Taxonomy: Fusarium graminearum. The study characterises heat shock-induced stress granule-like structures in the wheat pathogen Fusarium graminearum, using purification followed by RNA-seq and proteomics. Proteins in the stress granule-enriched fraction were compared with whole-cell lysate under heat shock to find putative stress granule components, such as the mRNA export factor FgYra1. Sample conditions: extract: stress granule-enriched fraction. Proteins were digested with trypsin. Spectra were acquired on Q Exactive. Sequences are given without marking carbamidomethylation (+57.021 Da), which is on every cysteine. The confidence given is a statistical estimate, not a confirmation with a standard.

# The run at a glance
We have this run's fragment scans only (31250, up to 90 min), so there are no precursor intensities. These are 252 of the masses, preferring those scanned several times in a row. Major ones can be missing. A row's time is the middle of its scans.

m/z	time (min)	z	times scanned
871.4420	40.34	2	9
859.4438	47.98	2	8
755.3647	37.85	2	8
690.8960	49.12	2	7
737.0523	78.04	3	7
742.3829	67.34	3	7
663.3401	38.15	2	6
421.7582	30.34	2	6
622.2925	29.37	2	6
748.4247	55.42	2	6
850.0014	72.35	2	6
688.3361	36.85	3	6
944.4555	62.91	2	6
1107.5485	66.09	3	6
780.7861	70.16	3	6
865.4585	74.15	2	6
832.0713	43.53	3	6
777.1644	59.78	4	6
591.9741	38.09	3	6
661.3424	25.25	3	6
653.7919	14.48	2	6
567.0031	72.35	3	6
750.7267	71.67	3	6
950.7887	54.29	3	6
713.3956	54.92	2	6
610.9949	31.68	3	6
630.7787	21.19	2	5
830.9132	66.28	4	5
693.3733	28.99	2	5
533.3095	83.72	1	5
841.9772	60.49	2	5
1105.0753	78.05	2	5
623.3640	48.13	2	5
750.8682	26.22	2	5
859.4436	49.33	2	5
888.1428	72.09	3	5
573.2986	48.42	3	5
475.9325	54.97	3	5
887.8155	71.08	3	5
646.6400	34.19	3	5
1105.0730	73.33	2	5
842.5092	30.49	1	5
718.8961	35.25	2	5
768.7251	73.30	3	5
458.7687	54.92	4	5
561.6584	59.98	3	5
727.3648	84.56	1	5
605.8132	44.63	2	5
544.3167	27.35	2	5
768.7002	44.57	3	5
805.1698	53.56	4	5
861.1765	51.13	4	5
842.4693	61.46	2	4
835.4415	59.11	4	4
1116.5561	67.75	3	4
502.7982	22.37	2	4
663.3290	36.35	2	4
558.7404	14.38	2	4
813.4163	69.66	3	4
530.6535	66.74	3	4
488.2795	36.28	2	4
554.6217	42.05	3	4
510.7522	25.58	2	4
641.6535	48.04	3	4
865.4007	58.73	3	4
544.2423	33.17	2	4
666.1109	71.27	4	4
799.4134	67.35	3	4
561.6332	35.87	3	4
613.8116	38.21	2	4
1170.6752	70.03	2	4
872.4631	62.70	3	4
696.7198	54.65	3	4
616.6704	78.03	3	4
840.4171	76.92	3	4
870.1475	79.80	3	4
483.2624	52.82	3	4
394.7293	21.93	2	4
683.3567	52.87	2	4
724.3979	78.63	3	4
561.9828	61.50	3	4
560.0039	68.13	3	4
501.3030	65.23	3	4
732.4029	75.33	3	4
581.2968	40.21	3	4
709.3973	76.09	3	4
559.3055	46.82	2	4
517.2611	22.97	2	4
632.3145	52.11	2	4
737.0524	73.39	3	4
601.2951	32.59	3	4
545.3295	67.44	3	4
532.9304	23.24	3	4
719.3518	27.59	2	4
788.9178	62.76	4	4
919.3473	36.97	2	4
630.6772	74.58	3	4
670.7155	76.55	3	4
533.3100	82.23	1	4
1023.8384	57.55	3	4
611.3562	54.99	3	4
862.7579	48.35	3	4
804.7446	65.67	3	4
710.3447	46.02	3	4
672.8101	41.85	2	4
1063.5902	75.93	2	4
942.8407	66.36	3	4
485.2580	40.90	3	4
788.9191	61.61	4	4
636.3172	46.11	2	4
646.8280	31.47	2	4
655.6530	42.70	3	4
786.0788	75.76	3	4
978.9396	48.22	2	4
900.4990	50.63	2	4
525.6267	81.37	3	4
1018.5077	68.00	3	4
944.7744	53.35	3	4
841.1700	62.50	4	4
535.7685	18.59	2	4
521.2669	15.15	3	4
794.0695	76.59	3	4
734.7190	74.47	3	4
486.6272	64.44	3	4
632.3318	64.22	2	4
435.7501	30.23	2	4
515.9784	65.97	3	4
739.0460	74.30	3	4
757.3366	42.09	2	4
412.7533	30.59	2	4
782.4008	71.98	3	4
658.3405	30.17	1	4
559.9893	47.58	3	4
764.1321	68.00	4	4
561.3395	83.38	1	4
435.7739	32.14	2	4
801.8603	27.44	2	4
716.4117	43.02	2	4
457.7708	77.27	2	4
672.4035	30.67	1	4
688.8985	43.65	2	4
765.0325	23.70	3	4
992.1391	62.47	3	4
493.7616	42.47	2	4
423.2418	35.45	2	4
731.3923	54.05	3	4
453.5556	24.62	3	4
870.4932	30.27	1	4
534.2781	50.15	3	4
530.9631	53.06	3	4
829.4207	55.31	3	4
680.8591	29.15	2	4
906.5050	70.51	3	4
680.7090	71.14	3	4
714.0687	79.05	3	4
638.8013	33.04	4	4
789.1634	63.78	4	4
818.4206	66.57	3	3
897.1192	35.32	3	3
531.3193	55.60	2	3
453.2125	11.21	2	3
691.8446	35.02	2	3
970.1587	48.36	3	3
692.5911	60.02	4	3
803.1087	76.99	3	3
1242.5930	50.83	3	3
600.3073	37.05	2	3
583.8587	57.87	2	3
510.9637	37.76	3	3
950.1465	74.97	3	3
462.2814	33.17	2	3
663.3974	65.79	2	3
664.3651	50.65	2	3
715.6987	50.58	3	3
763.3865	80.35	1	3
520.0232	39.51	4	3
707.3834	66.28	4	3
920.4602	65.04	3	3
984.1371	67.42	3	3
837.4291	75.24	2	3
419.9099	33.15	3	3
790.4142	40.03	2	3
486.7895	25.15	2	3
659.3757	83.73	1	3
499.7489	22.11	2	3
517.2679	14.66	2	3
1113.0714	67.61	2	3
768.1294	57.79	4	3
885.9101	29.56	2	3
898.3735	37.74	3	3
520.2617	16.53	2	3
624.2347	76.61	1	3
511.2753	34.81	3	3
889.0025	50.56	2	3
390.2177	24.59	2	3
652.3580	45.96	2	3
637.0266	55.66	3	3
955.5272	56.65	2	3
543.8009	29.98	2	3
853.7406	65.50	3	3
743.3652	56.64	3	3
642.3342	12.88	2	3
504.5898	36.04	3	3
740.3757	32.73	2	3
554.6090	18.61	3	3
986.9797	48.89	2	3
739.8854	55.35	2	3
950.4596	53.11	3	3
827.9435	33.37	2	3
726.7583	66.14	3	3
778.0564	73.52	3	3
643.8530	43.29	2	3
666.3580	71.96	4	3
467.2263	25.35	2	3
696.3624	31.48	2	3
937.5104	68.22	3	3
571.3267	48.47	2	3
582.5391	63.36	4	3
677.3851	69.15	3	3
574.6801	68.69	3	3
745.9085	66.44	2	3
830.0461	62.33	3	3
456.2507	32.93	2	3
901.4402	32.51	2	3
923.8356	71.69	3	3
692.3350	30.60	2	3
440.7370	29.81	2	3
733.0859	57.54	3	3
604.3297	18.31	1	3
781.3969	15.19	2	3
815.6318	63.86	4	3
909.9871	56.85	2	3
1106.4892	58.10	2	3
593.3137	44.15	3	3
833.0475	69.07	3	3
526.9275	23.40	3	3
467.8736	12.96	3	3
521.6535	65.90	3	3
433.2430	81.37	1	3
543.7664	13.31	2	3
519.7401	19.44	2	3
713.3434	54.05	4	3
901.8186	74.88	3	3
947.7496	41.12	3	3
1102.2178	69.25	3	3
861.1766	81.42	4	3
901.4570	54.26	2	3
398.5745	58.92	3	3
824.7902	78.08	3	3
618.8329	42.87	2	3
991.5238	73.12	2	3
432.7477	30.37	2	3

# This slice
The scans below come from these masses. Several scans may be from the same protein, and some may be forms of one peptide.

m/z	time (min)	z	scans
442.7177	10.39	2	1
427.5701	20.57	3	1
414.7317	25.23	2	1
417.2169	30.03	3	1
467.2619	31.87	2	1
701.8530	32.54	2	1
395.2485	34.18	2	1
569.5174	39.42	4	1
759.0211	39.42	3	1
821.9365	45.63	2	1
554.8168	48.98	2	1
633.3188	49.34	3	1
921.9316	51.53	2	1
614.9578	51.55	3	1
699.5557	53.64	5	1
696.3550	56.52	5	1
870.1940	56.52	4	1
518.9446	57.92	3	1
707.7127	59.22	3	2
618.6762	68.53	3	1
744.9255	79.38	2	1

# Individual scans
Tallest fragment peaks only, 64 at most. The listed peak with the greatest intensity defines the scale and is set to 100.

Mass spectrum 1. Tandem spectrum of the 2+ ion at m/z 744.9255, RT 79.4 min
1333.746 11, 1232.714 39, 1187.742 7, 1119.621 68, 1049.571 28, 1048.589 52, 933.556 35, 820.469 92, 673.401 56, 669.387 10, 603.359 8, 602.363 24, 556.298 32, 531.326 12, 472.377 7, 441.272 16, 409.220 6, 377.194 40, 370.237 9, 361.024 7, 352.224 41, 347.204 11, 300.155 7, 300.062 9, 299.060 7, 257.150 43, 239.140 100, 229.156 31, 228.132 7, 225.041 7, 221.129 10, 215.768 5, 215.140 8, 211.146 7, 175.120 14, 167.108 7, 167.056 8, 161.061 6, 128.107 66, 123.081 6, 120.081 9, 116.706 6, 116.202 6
Proposed sequence: unknown

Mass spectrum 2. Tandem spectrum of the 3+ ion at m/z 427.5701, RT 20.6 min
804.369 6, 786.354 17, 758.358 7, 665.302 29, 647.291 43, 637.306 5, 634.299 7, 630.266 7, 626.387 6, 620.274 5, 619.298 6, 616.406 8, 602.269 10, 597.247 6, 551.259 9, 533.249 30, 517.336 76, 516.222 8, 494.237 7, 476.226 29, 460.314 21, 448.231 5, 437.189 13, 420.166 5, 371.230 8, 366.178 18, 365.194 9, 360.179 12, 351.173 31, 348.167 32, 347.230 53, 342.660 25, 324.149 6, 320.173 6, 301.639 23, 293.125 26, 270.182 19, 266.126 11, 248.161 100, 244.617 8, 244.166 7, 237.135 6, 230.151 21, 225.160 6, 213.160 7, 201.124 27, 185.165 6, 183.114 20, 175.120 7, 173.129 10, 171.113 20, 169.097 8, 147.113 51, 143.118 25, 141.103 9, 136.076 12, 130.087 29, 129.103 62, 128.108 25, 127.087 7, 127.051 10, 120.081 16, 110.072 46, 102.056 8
Proposed sequence: EVHQGNVGLVTK, near certain, 99%
Labelled peaks: 102.056: a1; 110.072: imm. H; 129.103: y1-H2O; 130.087: y1-NH3; 143.118: internal GL-CO; 147.113: y1; 171.113: internal GL; 185.165: internal LV-CO; 201.124: a2; 213.160: internal LV; 230.151: y2-H2O; 237.135: internal VH; 248.161: y2; 266.126: internal HQ; 270.182: internal VGL; 324.149: b6-H2O^2; 347.230: y3; 348.167: b3-H2O; 365.194: internal VHQ; 366.178: b3; 371.230: internal GLVT; 437.189: internal HQGN; 460.314: y4; 476.226: b4-H2O; 494.237: b4; 517.336: y5; 533.249: b5-H2O; 551.259: b5; 616.406: y6; 637.306: a6; 647.291: b6-H2O; 665.302: b6; 804.369: b8-NH3

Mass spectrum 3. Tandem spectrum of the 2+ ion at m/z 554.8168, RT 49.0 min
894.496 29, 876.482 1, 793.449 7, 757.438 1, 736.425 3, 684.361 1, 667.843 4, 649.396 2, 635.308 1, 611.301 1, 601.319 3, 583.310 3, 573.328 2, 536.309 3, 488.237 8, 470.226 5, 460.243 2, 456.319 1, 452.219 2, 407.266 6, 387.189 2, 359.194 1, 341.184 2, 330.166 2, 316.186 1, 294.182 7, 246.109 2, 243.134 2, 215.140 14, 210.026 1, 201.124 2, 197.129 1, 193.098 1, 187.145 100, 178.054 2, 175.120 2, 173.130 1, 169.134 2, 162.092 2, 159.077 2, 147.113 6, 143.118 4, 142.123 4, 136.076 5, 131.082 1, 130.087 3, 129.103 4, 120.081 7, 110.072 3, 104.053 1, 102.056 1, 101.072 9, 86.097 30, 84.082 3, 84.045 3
Proposed sequence: TITGSLEIFK, near certain, 99%
Labelled peaks: 84.045: imm. E-H2O; 84.082: imm. K-NH3; 86.097: imm. L/I; 102.056: imm. E; 120.081: imm. F; 129.103: y1-H2O; 130.087: y1-NH3; 131.082: internal TG-CO; 147.113: y1; 159.077: internal TG; 173.130: internal SL-CO; 187.145: a2; 197.129: b2-H2O; 201.124: internal SL; 215.140: b2; 243.134: internal LE; 246.109: internal TGS; 294.182: y2; 316.186: b3; 330.166: internal SLE; 359.194: internal ITGS; 387.189: internal GSLE; 407.266: y3; 460.243: b5; 536.309: y4; 573.328: b6; 649.396: y5; 684.361: b7-H2O; 736.425: y6; 793.449: y7; 876.482: y8-H2O; 894.496: y8

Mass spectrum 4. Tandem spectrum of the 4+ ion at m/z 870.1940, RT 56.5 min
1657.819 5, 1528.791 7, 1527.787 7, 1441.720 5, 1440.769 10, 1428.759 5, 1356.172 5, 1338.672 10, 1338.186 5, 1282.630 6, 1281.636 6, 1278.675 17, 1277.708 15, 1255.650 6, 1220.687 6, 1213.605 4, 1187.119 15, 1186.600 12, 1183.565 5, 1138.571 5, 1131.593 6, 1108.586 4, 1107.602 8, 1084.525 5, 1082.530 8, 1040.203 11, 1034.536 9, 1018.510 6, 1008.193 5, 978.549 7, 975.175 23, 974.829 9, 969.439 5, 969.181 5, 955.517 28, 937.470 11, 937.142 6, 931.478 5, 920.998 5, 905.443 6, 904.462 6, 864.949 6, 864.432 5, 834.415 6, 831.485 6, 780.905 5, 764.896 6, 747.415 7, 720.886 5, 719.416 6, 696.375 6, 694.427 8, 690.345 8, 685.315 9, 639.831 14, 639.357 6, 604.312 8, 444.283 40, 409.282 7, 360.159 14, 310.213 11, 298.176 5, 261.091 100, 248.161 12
Proposed sequence: MEVPVIVSNHPEYAALAESYGIEFHHLPVTK, near certain, 99%
Labelled peaks: 248.161: y2; 261.091: b2; 298.176: internal PVT; 310.213: internal PVI; 360.159: b3; 409.282: internal VPVI; 444.283: y4; 639.357: y11^2; 694.427: y6; 720.886: y12^2; 831.485: y7; 864.432: y15^2; 920.998: y16^2; 937.142: y25^3; 937.470: y25^3 M+1; 974.829: y26^3; 978.549: y8; 1040.203: y28^3; 1107.602: y9; 1186.600: y21^2; 1220.687: y10; 1277.708: y11; 1440.769: y12; 1527.787: y13; 1528.791: y13 M+1; 1657.819: b30-NH3^2

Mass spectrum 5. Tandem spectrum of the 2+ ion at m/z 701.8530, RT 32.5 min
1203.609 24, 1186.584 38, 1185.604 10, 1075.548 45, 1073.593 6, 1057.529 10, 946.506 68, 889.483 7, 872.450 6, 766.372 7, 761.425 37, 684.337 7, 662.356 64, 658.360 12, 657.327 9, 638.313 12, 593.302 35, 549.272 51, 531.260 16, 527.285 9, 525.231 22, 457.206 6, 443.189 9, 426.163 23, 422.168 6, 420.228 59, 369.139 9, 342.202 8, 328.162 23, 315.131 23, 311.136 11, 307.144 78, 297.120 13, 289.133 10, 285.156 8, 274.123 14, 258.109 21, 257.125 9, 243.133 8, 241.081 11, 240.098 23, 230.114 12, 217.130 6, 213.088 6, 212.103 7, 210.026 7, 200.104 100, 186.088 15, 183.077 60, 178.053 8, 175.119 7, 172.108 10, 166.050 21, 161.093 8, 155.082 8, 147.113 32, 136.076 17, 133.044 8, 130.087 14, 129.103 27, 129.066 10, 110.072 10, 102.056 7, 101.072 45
Proposed sequence: AQQEGQVLELCK, near certain, 99%
Labelled peaks: 101.072: imm. Q; 102.056: imm. E; 129.103: y1-H2O; 130.087: y1-NH3; 133.044: imm. C(cam); 147.113: y1; 172.108: a2; 183.077: b2-NH3; 186.088: internal GQ; 200.104: b2; 230.114: internal QE-CO; 240.098: internal QE-H2O; 243.133: internal LE; 257.125: internal QQ; 258.109: internal QE; 274.123: internal LC; 285.156: internal GQV; 289.133: y2-H2O; 297.120: internal QEG-H2O; 307.144: y2; 311.136: b3-NH3; 315.131: internal QEG; 328.162: b3; 342.202: internal VLE; 420.228: y3; 443.189: internal QQEG; 457.206: b4; 531.260: y4-H2O; 549.272: y4; 593.302: y10-H2O^2; 657.327: y11-H2O^2; 662.356: y5; 761.425: y6; 872.450: y7-NH3; 889.483: y7; 946.506: y8; 1057.529: y9-H2O; 1075.548: y9; 1185.604: y10-H2O; 1186.584: y10-NH3; 1203.609: y10

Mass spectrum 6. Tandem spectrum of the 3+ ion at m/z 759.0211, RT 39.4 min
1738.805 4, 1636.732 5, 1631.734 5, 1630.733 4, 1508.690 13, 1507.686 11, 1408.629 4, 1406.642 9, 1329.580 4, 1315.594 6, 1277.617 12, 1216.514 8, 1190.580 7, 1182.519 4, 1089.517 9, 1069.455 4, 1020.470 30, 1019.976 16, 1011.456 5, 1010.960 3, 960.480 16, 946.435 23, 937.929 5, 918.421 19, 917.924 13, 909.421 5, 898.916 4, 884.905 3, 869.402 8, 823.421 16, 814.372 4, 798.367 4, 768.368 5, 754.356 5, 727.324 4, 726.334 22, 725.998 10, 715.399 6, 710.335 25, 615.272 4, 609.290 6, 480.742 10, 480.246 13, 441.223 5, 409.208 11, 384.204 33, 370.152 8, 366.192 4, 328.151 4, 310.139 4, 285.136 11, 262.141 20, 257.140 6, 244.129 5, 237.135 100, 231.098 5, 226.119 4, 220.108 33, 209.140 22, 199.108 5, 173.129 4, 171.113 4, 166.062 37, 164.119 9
Proposed sequence: VHFGPTETESTEHLTEAFDK, near certain, 99%
Labelled peaks: 171.113: internal PT-CO; 199.108: internal PT; 209.140: a2; 231.098: internal TE; 237.135: b2; 244.129: y2-H2O; 257.140: internal HF-CO; 262.141: y2; 285.136: internal HF; 310.139: internal PTE-H2O; 328.151: internal PTE; 366.192: b3-H2O; 384.204: b3; 409.208: y3; 441.223: b4; 480.246: y4; 480.742: y8^2; 609.290: y5; 710.335: y6; 725.998: y19^3; 726.334: y19^3 M+1; 754.356: y13^2; 768.368: b7; 823.421: y7; 869.402: b8; 909.421: y16-NH3^2; 917.924: y16^2; 918.421: y16^2 M+1; 937.929: y17-NH3^2; 946.435: y17^2; 960.480: y8; 1010.960: y18-H2O^2; 1011.456: y18-NH3^2; 1019.976: y18^2; 1020.470: y18^2 M+1; 1089.517: y9; 1190.580: y10; 1277.617: y11; 1315.594: b12; 1406.642: y12; 1507.686: y13; 1508.690: y13 M+1; 1636.732: y14

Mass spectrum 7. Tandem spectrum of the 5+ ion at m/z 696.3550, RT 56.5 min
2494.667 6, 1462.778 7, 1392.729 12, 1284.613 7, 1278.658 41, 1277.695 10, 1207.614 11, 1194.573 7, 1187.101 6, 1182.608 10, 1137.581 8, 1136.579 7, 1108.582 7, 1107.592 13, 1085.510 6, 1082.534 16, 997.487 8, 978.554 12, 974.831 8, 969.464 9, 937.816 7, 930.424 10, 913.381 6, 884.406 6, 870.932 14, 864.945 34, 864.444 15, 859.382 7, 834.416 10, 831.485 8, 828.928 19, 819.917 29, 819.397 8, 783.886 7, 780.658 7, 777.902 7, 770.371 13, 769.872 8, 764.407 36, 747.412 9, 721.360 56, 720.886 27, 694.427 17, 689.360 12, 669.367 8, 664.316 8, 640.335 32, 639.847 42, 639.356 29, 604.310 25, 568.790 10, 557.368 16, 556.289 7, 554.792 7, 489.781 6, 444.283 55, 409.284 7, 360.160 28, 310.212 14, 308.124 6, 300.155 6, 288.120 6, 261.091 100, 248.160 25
Same neutral mass as scan 4, at another charge and at about the same time. Recurring here: that scan's y7, y8, y9, y11, y11^2, y12^2, y15^2 and y26^3.
Proposed sequence: MEVPVIVSNHPEYAALAESYGIEFHHLPVTK, near certain, 99%
Labelled peaks: 248.160: y2; 261.091: b2; 288.120: internal AES; 300.155: internal GIE; 308.124: internal SYG; 310.212: internal PVI; 360.160: b3; 409.284: internal VPVI; 444.283: y4; 489.781: y8^2; 557.368: y5; 639.356: y11^2; 669.367: b6; 694.427: y6; 720.886: y12^2; 764.407: y13^2; 783.886: b14^2; 819.397: b15^2; 819.917: y14-H2O^2; 828.928: y14^2; 831.485: y7; 864.444: y15^2; 974.831: y26^3; 978.554: y8; 1107.592: y9; 1277.695: y11

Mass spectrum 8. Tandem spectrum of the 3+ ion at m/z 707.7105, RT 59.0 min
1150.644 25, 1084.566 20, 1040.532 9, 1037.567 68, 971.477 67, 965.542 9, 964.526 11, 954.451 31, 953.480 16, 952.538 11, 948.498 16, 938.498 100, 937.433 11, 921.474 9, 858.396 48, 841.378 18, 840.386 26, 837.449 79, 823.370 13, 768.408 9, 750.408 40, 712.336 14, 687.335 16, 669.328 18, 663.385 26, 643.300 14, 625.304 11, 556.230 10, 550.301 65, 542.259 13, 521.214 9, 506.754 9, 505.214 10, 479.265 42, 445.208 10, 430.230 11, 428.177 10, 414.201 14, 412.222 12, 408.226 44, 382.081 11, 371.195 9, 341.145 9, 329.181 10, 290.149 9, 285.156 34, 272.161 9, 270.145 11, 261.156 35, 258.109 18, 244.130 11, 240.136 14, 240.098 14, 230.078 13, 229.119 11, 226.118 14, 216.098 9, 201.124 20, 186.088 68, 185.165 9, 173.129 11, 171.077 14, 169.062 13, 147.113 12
Proposed sequence: ANVEQTSQIIVTSSIAAFNK, near certain, 99%
Labelled peaks: 147.113: y1; 169.062: b2-NH3; 173.129: internal VT-CO; 186.088: b2; 201.124: internal VT; 216.098: internal SQ; 229.119: internal VE; 240.098: internal EQ-H2O; 240.136: y4^2; 244.130: y2-NH3; 258.109: internal EQ; 261.156: y2; 272.161: internal SIA; 285.156: b3; 290.149: internal AAF; 329.181: internal SQI; 408.226: y3; 414.201: b4; 430.230: internal TSQI; 445.208: internal QTSQ; 479.265: y4; 542.259: b5; 550.301: y5; 643.300: b6; 663.385: y6; 712.336: b7-H2O; 750.408: y7; 837.449: y8; 840.386: b8-H2O; 841.378: b8-NH3; 858.396: b8; 921.474: y9-NH3; 938.498: y9; 953.480: b9-H2O; 954.451: b9-NH3; 971.477: b9; 1037.567: y10; 1084.566: b10; 1150.644: y11

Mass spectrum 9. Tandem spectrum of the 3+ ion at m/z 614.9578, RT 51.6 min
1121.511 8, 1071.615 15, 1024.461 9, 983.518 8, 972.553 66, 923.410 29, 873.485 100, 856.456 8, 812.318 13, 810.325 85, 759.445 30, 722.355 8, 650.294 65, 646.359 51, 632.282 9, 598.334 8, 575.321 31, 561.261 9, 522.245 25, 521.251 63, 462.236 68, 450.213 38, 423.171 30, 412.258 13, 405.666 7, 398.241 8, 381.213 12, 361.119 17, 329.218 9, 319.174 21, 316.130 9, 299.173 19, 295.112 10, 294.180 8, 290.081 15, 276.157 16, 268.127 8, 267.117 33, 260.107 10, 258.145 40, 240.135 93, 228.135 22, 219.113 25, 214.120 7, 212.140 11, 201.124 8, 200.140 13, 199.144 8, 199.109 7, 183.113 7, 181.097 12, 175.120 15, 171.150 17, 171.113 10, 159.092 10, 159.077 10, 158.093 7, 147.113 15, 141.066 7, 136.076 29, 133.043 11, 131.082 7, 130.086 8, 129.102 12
Proposed sequence: YMQVLSPTLCEAMSGR, near certain, 99%
Labelled peaks: 133.043: imm. C(cam); 136.076: imm. Y; 158.093: y1-NH3; 175.120: y1; 267.117: a2; 295.112: b2; 319.174: y3; 361.119: internal CEA; 405.666: y7^2; 423.171: b3; 450.213: y4; 521.251: y5; 522.245: b4; 561.261: y10^2; 632.282: y6-H2O; 650.294: y6; 722.355: b6; 810.325: y7; 923.410: y8; 1024.461: y9; 1121.511: y10
Another precursor seems to contribute: GTVVNLAIWEK, 2+, precursor 615.35. Ions: 147.113: y1; 159.077: b2; 258.145: b3; 276.157: y2; 462.236: y3; 575.321: y4; 646.359: y5; 759.445: y6; 873.485: y7; 972.553: y8; 1071.615: y9

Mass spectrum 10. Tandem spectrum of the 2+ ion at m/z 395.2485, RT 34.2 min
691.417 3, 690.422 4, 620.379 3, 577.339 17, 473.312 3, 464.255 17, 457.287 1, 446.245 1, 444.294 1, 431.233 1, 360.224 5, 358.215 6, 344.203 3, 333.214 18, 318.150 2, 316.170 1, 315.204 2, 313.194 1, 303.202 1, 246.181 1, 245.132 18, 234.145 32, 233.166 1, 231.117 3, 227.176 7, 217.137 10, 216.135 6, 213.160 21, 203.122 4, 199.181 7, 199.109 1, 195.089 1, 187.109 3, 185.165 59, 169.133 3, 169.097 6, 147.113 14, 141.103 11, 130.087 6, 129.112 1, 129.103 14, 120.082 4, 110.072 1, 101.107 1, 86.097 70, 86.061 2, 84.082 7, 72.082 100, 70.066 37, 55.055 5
Proposed sequence: VLIMVSK, near certain, 99%
Labelled peaks: 72.082: imm. V; 84.082: imm. K-NH3; 86.097: imm. L/I; 101.107: imm. K; 129.103: y1-H2O; 130.087: y1-NH3; 147.113: y1; 169.097: internal VS-H2O; 185.165: a2; 187.109: internal VS; 199.181: internal LI-CO; 203.122: internal MV-CO; 213.160: b2; 216.135: y2-H2O; 217.137: internal IM-CO; 227.176: internal LI; 231.117: internal MV; 234.145: y2; 245.132: internal IM; 315.204: y3-H2O; 318.150: internal MVS; 333.214: y3; 344.203: internal IMV; 358.215: internal LIM; 431.233: internal IMVS; 446.245: y4-H2O; 457.287: b4; 464.255: y4; 577.339: y5; 690.422: y6

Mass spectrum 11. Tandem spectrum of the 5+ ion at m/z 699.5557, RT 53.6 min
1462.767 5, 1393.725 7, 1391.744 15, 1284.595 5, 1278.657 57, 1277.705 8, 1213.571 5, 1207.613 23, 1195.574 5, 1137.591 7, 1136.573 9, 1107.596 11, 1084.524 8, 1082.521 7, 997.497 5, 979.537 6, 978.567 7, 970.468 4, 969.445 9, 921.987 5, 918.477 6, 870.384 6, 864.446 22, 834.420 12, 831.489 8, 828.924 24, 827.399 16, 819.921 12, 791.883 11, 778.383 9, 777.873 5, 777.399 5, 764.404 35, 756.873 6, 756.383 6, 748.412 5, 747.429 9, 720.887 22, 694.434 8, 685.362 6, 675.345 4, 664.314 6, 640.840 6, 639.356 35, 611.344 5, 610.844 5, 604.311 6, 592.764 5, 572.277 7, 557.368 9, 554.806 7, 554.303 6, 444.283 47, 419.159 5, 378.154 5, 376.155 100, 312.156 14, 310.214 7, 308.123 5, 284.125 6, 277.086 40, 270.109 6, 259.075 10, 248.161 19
Relative to scan 4, the neutral mass is about 16.00 Da heavier. Shared peaks include scan 4's y2, y4, y7, y9, y11, y11^2, y12^2 and y15^2. Moved by the same mass: that scan's b2 to 277.086, b3 to 376.155.
Proposed sequence: M[Oxidation]EVPVIVSNHPEYAALAESYGIEFHHLPVTK, near certain, 99%
Labelled peaks: 248.161: y2; 259.075: b2-H2O; 277.086: b2; 308.123: internal SYG; 310.214: internal PVI; 312.156: b3-CH4SO; 376.155: b3; 444.283: y4; 554.303: y9^2; 554.806: y9^2 M+1; 557.368: y5; 572.277: b5; 610.844: y10^2; 611.344: y10^2 M+1; 639.356: y11^2; 685.362: b6; 720.887: y12^2; 764.404: y13^2; 791.883: b14^2; 819.921: y14-H2O^2; 827.399: b15^2; 828.924: y14^2; 831.489: y7; 864.446: y15^2; 1107.596: y9; 1277.705: y11

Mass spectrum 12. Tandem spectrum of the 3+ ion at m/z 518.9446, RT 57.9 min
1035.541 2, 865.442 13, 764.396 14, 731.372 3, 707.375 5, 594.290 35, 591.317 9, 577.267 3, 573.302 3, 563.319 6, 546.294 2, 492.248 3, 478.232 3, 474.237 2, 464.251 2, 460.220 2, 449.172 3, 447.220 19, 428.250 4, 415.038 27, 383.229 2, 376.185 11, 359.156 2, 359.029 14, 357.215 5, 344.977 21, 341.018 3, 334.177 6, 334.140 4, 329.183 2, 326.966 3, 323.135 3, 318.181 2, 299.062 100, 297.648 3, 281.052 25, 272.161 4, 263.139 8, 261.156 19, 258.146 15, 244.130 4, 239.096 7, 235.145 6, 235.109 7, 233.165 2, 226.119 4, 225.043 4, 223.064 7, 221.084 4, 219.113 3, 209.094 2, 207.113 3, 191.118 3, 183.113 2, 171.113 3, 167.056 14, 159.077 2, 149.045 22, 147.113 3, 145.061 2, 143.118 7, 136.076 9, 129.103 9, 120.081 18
Proposed sequence: SGIVYAVTGIFADNK, near certain, 99%
Labelled peaks: 120.081: imm. F; 129.103: y1-H2O; 136.076: imm. Y; 145.061: b2; 147.113: y1; 244.130: y2-NH3; 258.146: b3; 261.156: y2; 272.161: internal AVT; 297.648: y5^2; 318.181: internal GIF; 329.183: internal AVTG; 334.140: internal FAD; 334.177: internal VYA; 357.215: b4; 359.156: y3-NH3; 376.185: y3; 447.220: y4; 563.319: a6; 573.302: b6-H2O; 577.267: y5-NH3; 591.317: b6; 594.290: y5; 707.375: y6; 764.396: y7; 865.442: y8; 1035.541: y10

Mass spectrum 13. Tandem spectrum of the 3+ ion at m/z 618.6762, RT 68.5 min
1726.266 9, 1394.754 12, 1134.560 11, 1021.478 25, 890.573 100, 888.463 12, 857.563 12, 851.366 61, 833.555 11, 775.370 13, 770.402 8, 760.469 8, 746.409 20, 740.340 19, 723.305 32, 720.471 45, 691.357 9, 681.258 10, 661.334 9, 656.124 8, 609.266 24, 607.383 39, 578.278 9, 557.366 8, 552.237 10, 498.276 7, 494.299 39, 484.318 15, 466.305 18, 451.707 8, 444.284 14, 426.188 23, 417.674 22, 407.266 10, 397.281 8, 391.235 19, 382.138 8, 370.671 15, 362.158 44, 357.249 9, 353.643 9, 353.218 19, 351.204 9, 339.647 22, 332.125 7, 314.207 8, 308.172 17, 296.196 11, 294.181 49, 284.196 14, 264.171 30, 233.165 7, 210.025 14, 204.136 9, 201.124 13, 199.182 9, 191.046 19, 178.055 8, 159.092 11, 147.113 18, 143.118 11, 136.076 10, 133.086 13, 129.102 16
Proposed sequence: AVHEDGNQLGLILSIFK, near certain, 99%
Labelled peaks: 129.102: y1-H2O; 143.118: a2; 147.113: y1; 201.124: internal LS; 204.136: y3^2; 284.196: internal LGL; 294.181: y2; 296.196: internal ILS-H2O; 308.172: b3; 314.207: internal ILS; 353.643: b7-NH3^2; 362.158: b7^2; 382.138: internal HED; 397.281: internal LGLI; 407.266: y3; 417.674: b8-NH3^2; 426.188: b8^2; 494.299: y4; 552.237: b5; 607.383: y5; 609.266: b6; 720.471: y6; 723.305: b7; 833.555: y7; 851.366: b8; 890.573: y8; 1021.478: b10; 1134.560: b11
Another precursor seems to contribute: DSFLNYFFGK, 2+, precursor 619.30. Ions: 351.204: y3; 498.276: y4; 661.334: y5; 888.463: y7

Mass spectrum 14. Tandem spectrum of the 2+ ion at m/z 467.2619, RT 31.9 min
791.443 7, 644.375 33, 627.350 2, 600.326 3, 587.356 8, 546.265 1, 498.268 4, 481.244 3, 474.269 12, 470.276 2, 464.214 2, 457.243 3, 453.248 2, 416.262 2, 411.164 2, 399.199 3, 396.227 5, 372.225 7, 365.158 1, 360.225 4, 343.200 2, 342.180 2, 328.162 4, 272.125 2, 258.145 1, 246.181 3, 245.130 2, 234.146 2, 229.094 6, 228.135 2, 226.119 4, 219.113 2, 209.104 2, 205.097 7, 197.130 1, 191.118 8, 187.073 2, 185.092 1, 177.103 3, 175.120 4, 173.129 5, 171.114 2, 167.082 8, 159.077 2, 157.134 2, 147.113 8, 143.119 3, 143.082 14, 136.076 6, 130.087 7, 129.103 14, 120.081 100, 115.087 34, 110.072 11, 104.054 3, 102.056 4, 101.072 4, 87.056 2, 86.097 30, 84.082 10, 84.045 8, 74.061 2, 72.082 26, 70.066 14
Proposed sequence: AAFGINNVK, near certain, 99%
Labelled peaks: 72.082: imm. V; 84.082: imm. K-NH3; 86.097: imm. L/I; 87.056: imm. N; 115.087: a2; 120.081: imm. F; 129.103: y1-H2O; 130.087: y1-NH3; 143.082: b2; 143.119: internal GI-CO; 147.113: y1; 171.114: internal GI; 177.103: internal FG-CO; 191.118: internal AF-CO; 205.097: internal FG; 219.113: internal AF; 228.135: internal IN; 229.094: internal NN; 246.181: y2; 328.162: internal NNV; 342.180: internal INN; 343.200: y3-NH3; 360.225: y3; 396.227: y7^2; 399.199: internal GINN; 457.243: y4-NH3; 474.269: y4; 587.356: y5; 627.350: y6-NH3; 644.375: y6; 791.443: y7

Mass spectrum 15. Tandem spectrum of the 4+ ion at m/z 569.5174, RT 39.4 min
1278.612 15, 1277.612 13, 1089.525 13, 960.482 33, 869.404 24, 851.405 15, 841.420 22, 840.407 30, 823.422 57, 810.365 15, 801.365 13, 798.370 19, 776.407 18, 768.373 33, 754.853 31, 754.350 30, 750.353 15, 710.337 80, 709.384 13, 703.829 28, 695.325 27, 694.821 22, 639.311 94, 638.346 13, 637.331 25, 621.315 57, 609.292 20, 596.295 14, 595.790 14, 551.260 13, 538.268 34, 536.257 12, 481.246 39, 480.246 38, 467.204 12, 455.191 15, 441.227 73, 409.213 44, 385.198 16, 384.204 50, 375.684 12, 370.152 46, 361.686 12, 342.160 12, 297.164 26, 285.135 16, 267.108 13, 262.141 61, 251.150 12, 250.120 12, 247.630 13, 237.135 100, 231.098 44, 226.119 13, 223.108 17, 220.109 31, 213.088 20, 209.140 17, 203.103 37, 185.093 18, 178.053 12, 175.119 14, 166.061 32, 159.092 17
The same neutral mass as scan 6, in a different charge state and at about the same time. Recurring here: scan 6's y4, y5, y6, y7, y8, y9, y11 and y13^2.
Proposed sequence: VHFGPTETESTEHLTEAFDK, near certain, 99%
Labelled peaks: 203.103: internal TE-CO; 209.140: a2; 213.088: internal TE-H2O; 231.098: internal TE; 237.135: b2; 251.150: internal HL; 262.141: y2; 267.108: internal EH; 285.135: internal HF; 342.160: internal HFG; 375.684: b7-H2O^2; 384.204: b3; 409.213: y3; 441.227: b4; 455.191: internal STEH; 480.246: y4; 481.246: internal TEHL; 536.257: y9-H2O^2; 595.790: y10^2; 596.295: y10^2 M+1; 609.292: y5; 621.315: b6-H2O; 639.311: y11^2; 694.821: y12-H2O^2; 695.325: y12-H2O^2 M+1; 703.829: y12^2; 710.337: y6; 750.353: b7-H2O; 754.350: y13^2; 754.853: y13^2 M+1; 768.373: b7; 810.365: y14-NH3^2; 823.422: y7; 851.405: b8-H2O; 960.482: y8; 1089.525: y9; 1277.612: y11; 1278.612: y11 M+1

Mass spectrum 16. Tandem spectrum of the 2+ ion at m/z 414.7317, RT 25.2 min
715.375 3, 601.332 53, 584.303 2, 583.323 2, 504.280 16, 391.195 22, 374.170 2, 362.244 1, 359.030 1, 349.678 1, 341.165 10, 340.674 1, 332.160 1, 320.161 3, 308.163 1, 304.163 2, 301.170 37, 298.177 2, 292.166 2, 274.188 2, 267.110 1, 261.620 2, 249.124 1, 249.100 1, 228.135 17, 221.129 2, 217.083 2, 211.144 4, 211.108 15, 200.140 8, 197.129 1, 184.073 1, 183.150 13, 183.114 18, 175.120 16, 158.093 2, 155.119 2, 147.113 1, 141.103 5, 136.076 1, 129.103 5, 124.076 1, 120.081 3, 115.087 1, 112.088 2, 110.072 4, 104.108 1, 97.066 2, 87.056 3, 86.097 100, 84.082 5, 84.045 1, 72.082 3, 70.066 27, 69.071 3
Proposed sequence: INPLSER, near certain, 99%
Labelled peaks: 70.066: imm. P; 84.045: imm. E-H2O; 86.097: imm. L/I; 87.056: imm. N; 112.088: imm. R-NH3; 158.093: y1-NH3; 175.120: y1; 183.150: internal PL-CO; 200.140: a2; 211.108: b2-NH3; 211.144: internal PL; 217.083: internal SE; 228.135: b2; 292.166: y5-H2O^2; 298.177: internal PLS; 301.170: y5^2; 304.163: y2; 308.163: b3-NH3; 349.678: y6-NH3^2; 374.170: y3-NH3; 391.195: y3; 504.280: y4; 583.323: y5-H2O; 584.303: y5-NH3; 601.332: y5; 715.375: y6

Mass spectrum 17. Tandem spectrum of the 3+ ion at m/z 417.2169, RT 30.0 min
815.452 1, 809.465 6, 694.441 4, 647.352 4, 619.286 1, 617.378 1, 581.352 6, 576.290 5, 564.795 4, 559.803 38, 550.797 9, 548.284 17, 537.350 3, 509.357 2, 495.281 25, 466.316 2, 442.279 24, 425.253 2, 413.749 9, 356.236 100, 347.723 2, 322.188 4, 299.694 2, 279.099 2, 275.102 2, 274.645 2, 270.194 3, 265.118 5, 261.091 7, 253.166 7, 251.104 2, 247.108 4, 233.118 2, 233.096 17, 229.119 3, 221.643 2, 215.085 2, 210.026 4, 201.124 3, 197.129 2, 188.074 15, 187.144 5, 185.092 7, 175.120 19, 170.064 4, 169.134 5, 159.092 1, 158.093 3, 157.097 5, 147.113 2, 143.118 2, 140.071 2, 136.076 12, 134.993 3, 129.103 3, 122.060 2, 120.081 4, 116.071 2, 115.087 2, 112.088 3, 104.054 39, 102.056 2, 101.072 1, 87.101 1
Proposed sequence: MEYDIRPVAR, near certain, 99%
Labelled peaks: 102.056: imm. E; 104.054: imm. M; 112.088: imm. R-NH3; 136.076: imm. Y; 158.093: y1-NH3; 169.134: internal PV-CO; 175.120: y1; 197.129: internal PV; 201.124: internal DI-CO; 221.643: y4^2; 229.119: internal DI; 233.096: a2; 251.104: internal YD-CO; 261.091: b2; 270.194: internal IR; 279.099: internal YD; 299.694: y5^2; 347.723: y6-NH3^2; 356.236: y6^2; 413.749: y7^2; 425.253: y4-NH3; 442.279: y4; 466.316: internal IRPV; 495.281: y8^2; 548.284: internal YDIR; 550.797: y9-H2O^2; 559.803: y9^2; 581.352: y5-NH3; 694.441: y6-NH3; 809.465: y7-NH3

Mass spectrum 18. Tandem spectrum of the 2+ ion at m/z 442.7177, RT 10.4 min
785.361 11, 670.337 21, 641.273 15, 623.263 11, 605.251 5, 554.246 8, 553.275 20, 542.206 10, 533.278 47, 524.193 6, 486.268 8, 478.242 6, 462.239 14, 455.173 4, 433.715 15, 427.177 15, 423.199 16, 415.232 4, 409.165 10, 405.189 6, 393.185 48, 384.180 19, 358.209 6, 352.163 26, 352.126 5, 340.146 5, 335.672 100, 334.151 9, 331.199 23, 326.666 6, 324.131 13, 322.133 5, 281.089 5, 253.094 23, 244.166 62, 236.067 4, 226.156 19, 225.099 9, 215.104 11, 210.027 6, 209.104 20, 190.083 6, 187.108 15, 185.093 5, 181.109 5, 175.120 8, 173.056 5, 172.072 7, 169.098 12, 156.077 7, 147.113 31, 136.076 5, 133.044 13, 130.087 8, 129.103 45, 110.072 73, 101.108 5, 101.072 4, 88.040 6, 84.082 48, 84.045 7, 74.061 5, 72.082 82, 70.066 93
Proposed sequence: VDHAMSPK, near certain, 99%
Labelled peaks: 70.066: imm. P; 72.082: imm. V; 84.082: imm. K-NH3; 88.040: imm. D; 101.108: imm. K; 110.072: imm. H; 129.103: y1-H2O; 130.087: y1-NH3; 147.113: y1; 181.109: internal HA-CO; 185.093: internal SP; 187.108: a2; 209.104: internal HA; 215.104: b2; 225.099: internal DH-CO; 226.156: y2-H2O; 244.166: y2; 253.094: internal DH; 324.131: internal DHA; 326.666: y6-H2O^2; 331.199: y3; 334.151: b3-H2O; 335.672: y6^2; 340.146: internal HAM; 352.163: b3; 384.180: y7-H2O^2; 393.185: y7^2; 405.189: b4-H2O; 423.199: b4; 427.177: internal HAMS; 433.715: precursor-H2O^2; 455.173: internal DHAM; 462.239: y4; 533.278: y5; 554.246: b5; 623.263: b6-H2O; 641.273: b6; 670.337: y6; 785.361: y7

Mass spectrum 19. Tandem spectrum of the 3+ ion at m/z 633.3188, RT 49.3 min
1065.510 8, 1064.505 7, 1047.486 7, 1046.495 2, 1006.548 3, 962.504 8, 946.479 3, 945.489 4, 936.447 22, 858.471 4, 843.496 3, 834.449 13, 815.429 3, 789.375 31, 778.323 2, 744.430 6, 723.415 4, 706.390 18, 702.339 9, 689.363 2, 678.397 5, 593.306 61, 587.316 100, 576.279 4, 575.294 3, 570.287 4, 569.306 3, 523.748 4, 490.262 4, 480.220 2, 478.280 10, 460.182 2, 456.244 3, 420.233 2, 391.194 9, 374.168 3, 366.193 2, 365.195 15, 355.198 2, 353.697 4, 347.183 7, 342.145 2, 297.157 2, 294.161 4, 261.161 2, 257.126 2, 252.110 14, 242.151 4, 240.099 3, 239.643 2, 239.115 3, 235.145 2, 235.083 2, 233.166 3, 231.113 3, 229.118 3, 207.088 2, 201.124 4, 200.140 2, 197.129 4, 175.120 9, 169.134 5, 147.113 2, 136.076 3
Proposed sequence: HNILDLQQFSDPVSER, near certain, 99%
Labelled peaks: 169.134: internal PV-CO; 175.120: y1; 197.129: internal PV; 201.124: internal LD-CO; 229.118: internal LD; 235.083: b2-NH3; 239.643: b4^2; 242.151: internal LQ; 252.110: b2; 257.126: internal QQ; 294.161: y5^2; 297.157: b5^2; 347.183: b3-H2O; 353.697: b6^2; 365.195: b3; 374.168: y3-NH3; 391.194: y3; 456.244: internal NILD; 478.280: b4; 490.262: y4; 523.748: y9-H2O^2; 569.306: y5-H2O; 570.287: y5-NH3; 575.294: b5-H2O; 576.279: b5-NH3; 587.316: y5; 593.306: b5; 678.397: a6; 689.363: b6-NH3; 702.339: y6; 706.390: b6; 789.375: y7; 834.449: b7; 936.447: y8; 945.489: b8-NH3; 962.504: b8; 1046.495: y9-H2O; 1047.486: y9-NH3; 1064.505: y9; 1065.510: y9 M+1

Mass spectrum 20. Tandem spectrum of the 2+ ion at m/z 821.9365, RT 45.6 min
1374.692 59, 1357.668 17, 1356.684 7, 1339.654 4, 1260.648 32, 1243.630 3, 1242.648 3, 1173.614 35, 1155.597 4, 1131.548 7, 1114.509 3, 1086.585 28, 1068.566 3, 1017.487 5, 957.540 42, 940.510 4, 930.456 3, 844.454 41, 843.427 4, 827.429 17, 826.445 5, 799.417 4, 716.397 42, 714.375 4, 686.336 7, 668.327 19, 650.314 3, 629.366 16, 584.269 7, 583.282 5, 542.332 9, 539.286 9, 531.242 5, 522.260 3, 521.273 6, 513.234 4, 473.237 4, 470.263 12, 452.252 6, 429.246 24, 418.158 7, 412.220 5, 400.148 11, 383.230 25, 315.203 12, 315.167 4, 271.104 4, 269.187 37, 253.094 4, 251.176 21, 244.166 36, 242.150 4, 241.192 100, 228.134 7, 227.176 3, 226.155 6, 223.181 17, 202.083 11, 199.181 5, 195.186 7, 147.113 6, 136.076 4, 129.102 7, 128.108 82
Proposed sequence: none found

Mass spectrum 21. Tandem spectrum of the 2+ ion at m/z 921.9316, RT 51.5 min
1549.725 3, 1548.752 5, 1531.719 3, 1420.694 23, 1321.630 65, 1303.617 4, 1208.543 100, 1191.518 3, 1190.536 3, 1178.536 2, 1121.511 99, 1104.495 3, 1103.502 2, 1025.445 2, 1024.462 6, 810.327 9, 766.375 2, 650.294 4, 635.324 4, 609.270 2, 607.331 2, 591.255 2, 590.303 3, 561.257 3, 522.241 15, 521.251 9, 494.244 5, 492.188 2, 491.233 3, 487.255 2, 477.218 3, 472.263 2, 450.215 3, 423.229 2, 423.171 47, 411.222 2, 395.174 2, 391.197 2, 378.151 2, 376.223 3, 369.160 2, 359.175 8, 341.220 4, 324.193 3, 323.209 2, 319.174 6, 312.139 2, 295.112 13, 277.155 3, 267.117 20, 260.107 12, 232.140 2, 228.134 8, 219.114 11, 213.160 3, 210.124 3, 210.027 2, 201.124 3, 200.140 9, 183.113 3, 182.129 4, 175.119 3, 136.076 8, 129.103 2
The same neutral mass as scan 9, at another charge and at about the same time. The peaks in common include scan 9's y3, y4, y5, y6, y7, y9, y10 and y10^2.
Proposed sequence: YMQVLSPTLCEAMSGR, near certain, 99%
Labelled peaks: 136.076: imm. Y; 175.119: y1; 183.113: internal LS-H2O; 200.140: internal QV-CO; 201.124: internal LS; 213.160: internal VL; 228.134: internal QV; 232.140: y2; 260.107: internal MQ; 267.117: a2; 295.112: b2; 319.174: y3; 341.220: internal QVL; 359.175: internal MQV; 395.174: a3; 423.171: b3; 450.215: y4; 472.263: internal MQVL; 494.244: a4; 521.251: y5; 522.241: b4; 561.257: y10^2; 607.331: a5; 635.324: b5; 650.294: y6; 766.375: y14-NH3^2; 810.327: y7; 1024.462: y9; 1103.502: y10-H2O; 1121.511: y10; 1190.536: y11-H2O; 1191.518: y11-NH3; 1208.543: y11; 1303.617: y12-H2O; 1321.630: y12; 1420.694: y13; 1531.719: y14-NH3; 1548.752: y14

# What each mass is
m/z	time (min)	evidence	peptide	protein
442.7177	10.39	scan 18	VDHAMSPK	ACT domain-containing protein (A0A2H3H4M6)
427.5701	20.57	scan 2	EVHQGNVGLVTK	Band 7 domain-containing protein (A0A2H3HHI0)
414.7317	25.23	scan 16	INPLSER	Band 7 domain-containing protein (A0A2H3HHI0)
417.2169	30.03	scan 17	MEYDIRPVAR	ACT domain-containing protein (A0A2H3H4M6)
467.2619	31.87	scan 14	AAFGINNVK	Band 7 domain-containing protein (A0A2H3HHI0)
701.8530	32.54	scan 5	AQQEGQVLELCK	ACT domain-containing protein (A0A2H3H4M6)
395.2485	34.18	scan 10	VLIMVSK	ACT domain-containing protein (A0A2H3H4M6)
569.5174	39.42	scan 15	VHFGPTETESTEHLTEAFDK	ACT domain-containing protein (A0A2H3H4M6)
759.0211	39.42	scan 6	VHFGPTETESTEHLTEAFDK	ACT domain-containing protein (A0A2H3H4M6)
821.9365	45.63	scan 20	not assigned	-
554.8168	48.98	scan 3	TITGSLEIFK	Argininosuccinate synthase (A0A4E9EKC1)
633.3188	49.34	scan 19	HNILDLQQFSDPVSER	ACT domain-containing protein (A0A2H3H4M6)
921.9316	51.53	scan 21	YMQVLSPTLCEAMSGR	ACT domain-containing protein (A0A2H3H4M6)
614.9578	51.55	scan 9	YMQVLSPTLCEAMSGR	ACT domain-containing protein (A0A2H3H4M6)
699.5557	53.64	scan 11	M[Oxidation]EVPVIVSNHPEYAALAESYGIEFHHLPVTK	ACT domain-containing protein (A0A2H3H4M6)
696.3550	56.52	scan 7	MEVPVIVSNHPEYAALAESYGIEFHHLPVTK	ACT domain-containing protein (A0A2H3H4M6)
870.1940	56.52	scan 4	MEVPVIVSNHPEYAALAESYGIEFHHLPVTK	ACT domain-containing protein (A0A2H3H4M6)
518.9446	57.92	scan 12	SGIVYAVTGIFADNK	ACT domain-containing protein (A0A2H3H4M6)
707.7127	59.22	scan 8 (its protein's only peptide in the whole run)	ANVEQTSQIIVTSSIAAFNK	Uncharacterized protein (A0A2H3GR75) (rests on one peptide)
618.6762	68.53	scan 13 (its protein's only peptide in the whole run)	AVHEDGNQLGLILSIFK	cyclin-dependent kinase (A0A9N8RGA4) (rests on one peptide)
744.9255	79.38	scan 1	not assigned	-

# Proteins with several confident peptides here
- Scans 2, 14 and 16: 3 peptides of Band 7 domain-containing protein (FUG_LOCUS562324, A0A2H3HHI0, Gibberella zeae). These scans cover residues 106-117, 132-138 and 180-188 of its 369 residues.
- Scans 4, 5, 6, 7, 9, 10, 11, 12, 15, 17, 18, 19 and 21: 9 peptides of ACT domain-containing protein (FUG_LOCUS237157, A0A2H3H4M6, Gibberella zeae). These scans cover residues 15-45, 50-69, 76-85, 89-95, 114-144, 148-159, 171-186 and 239-246 of its 283 residues.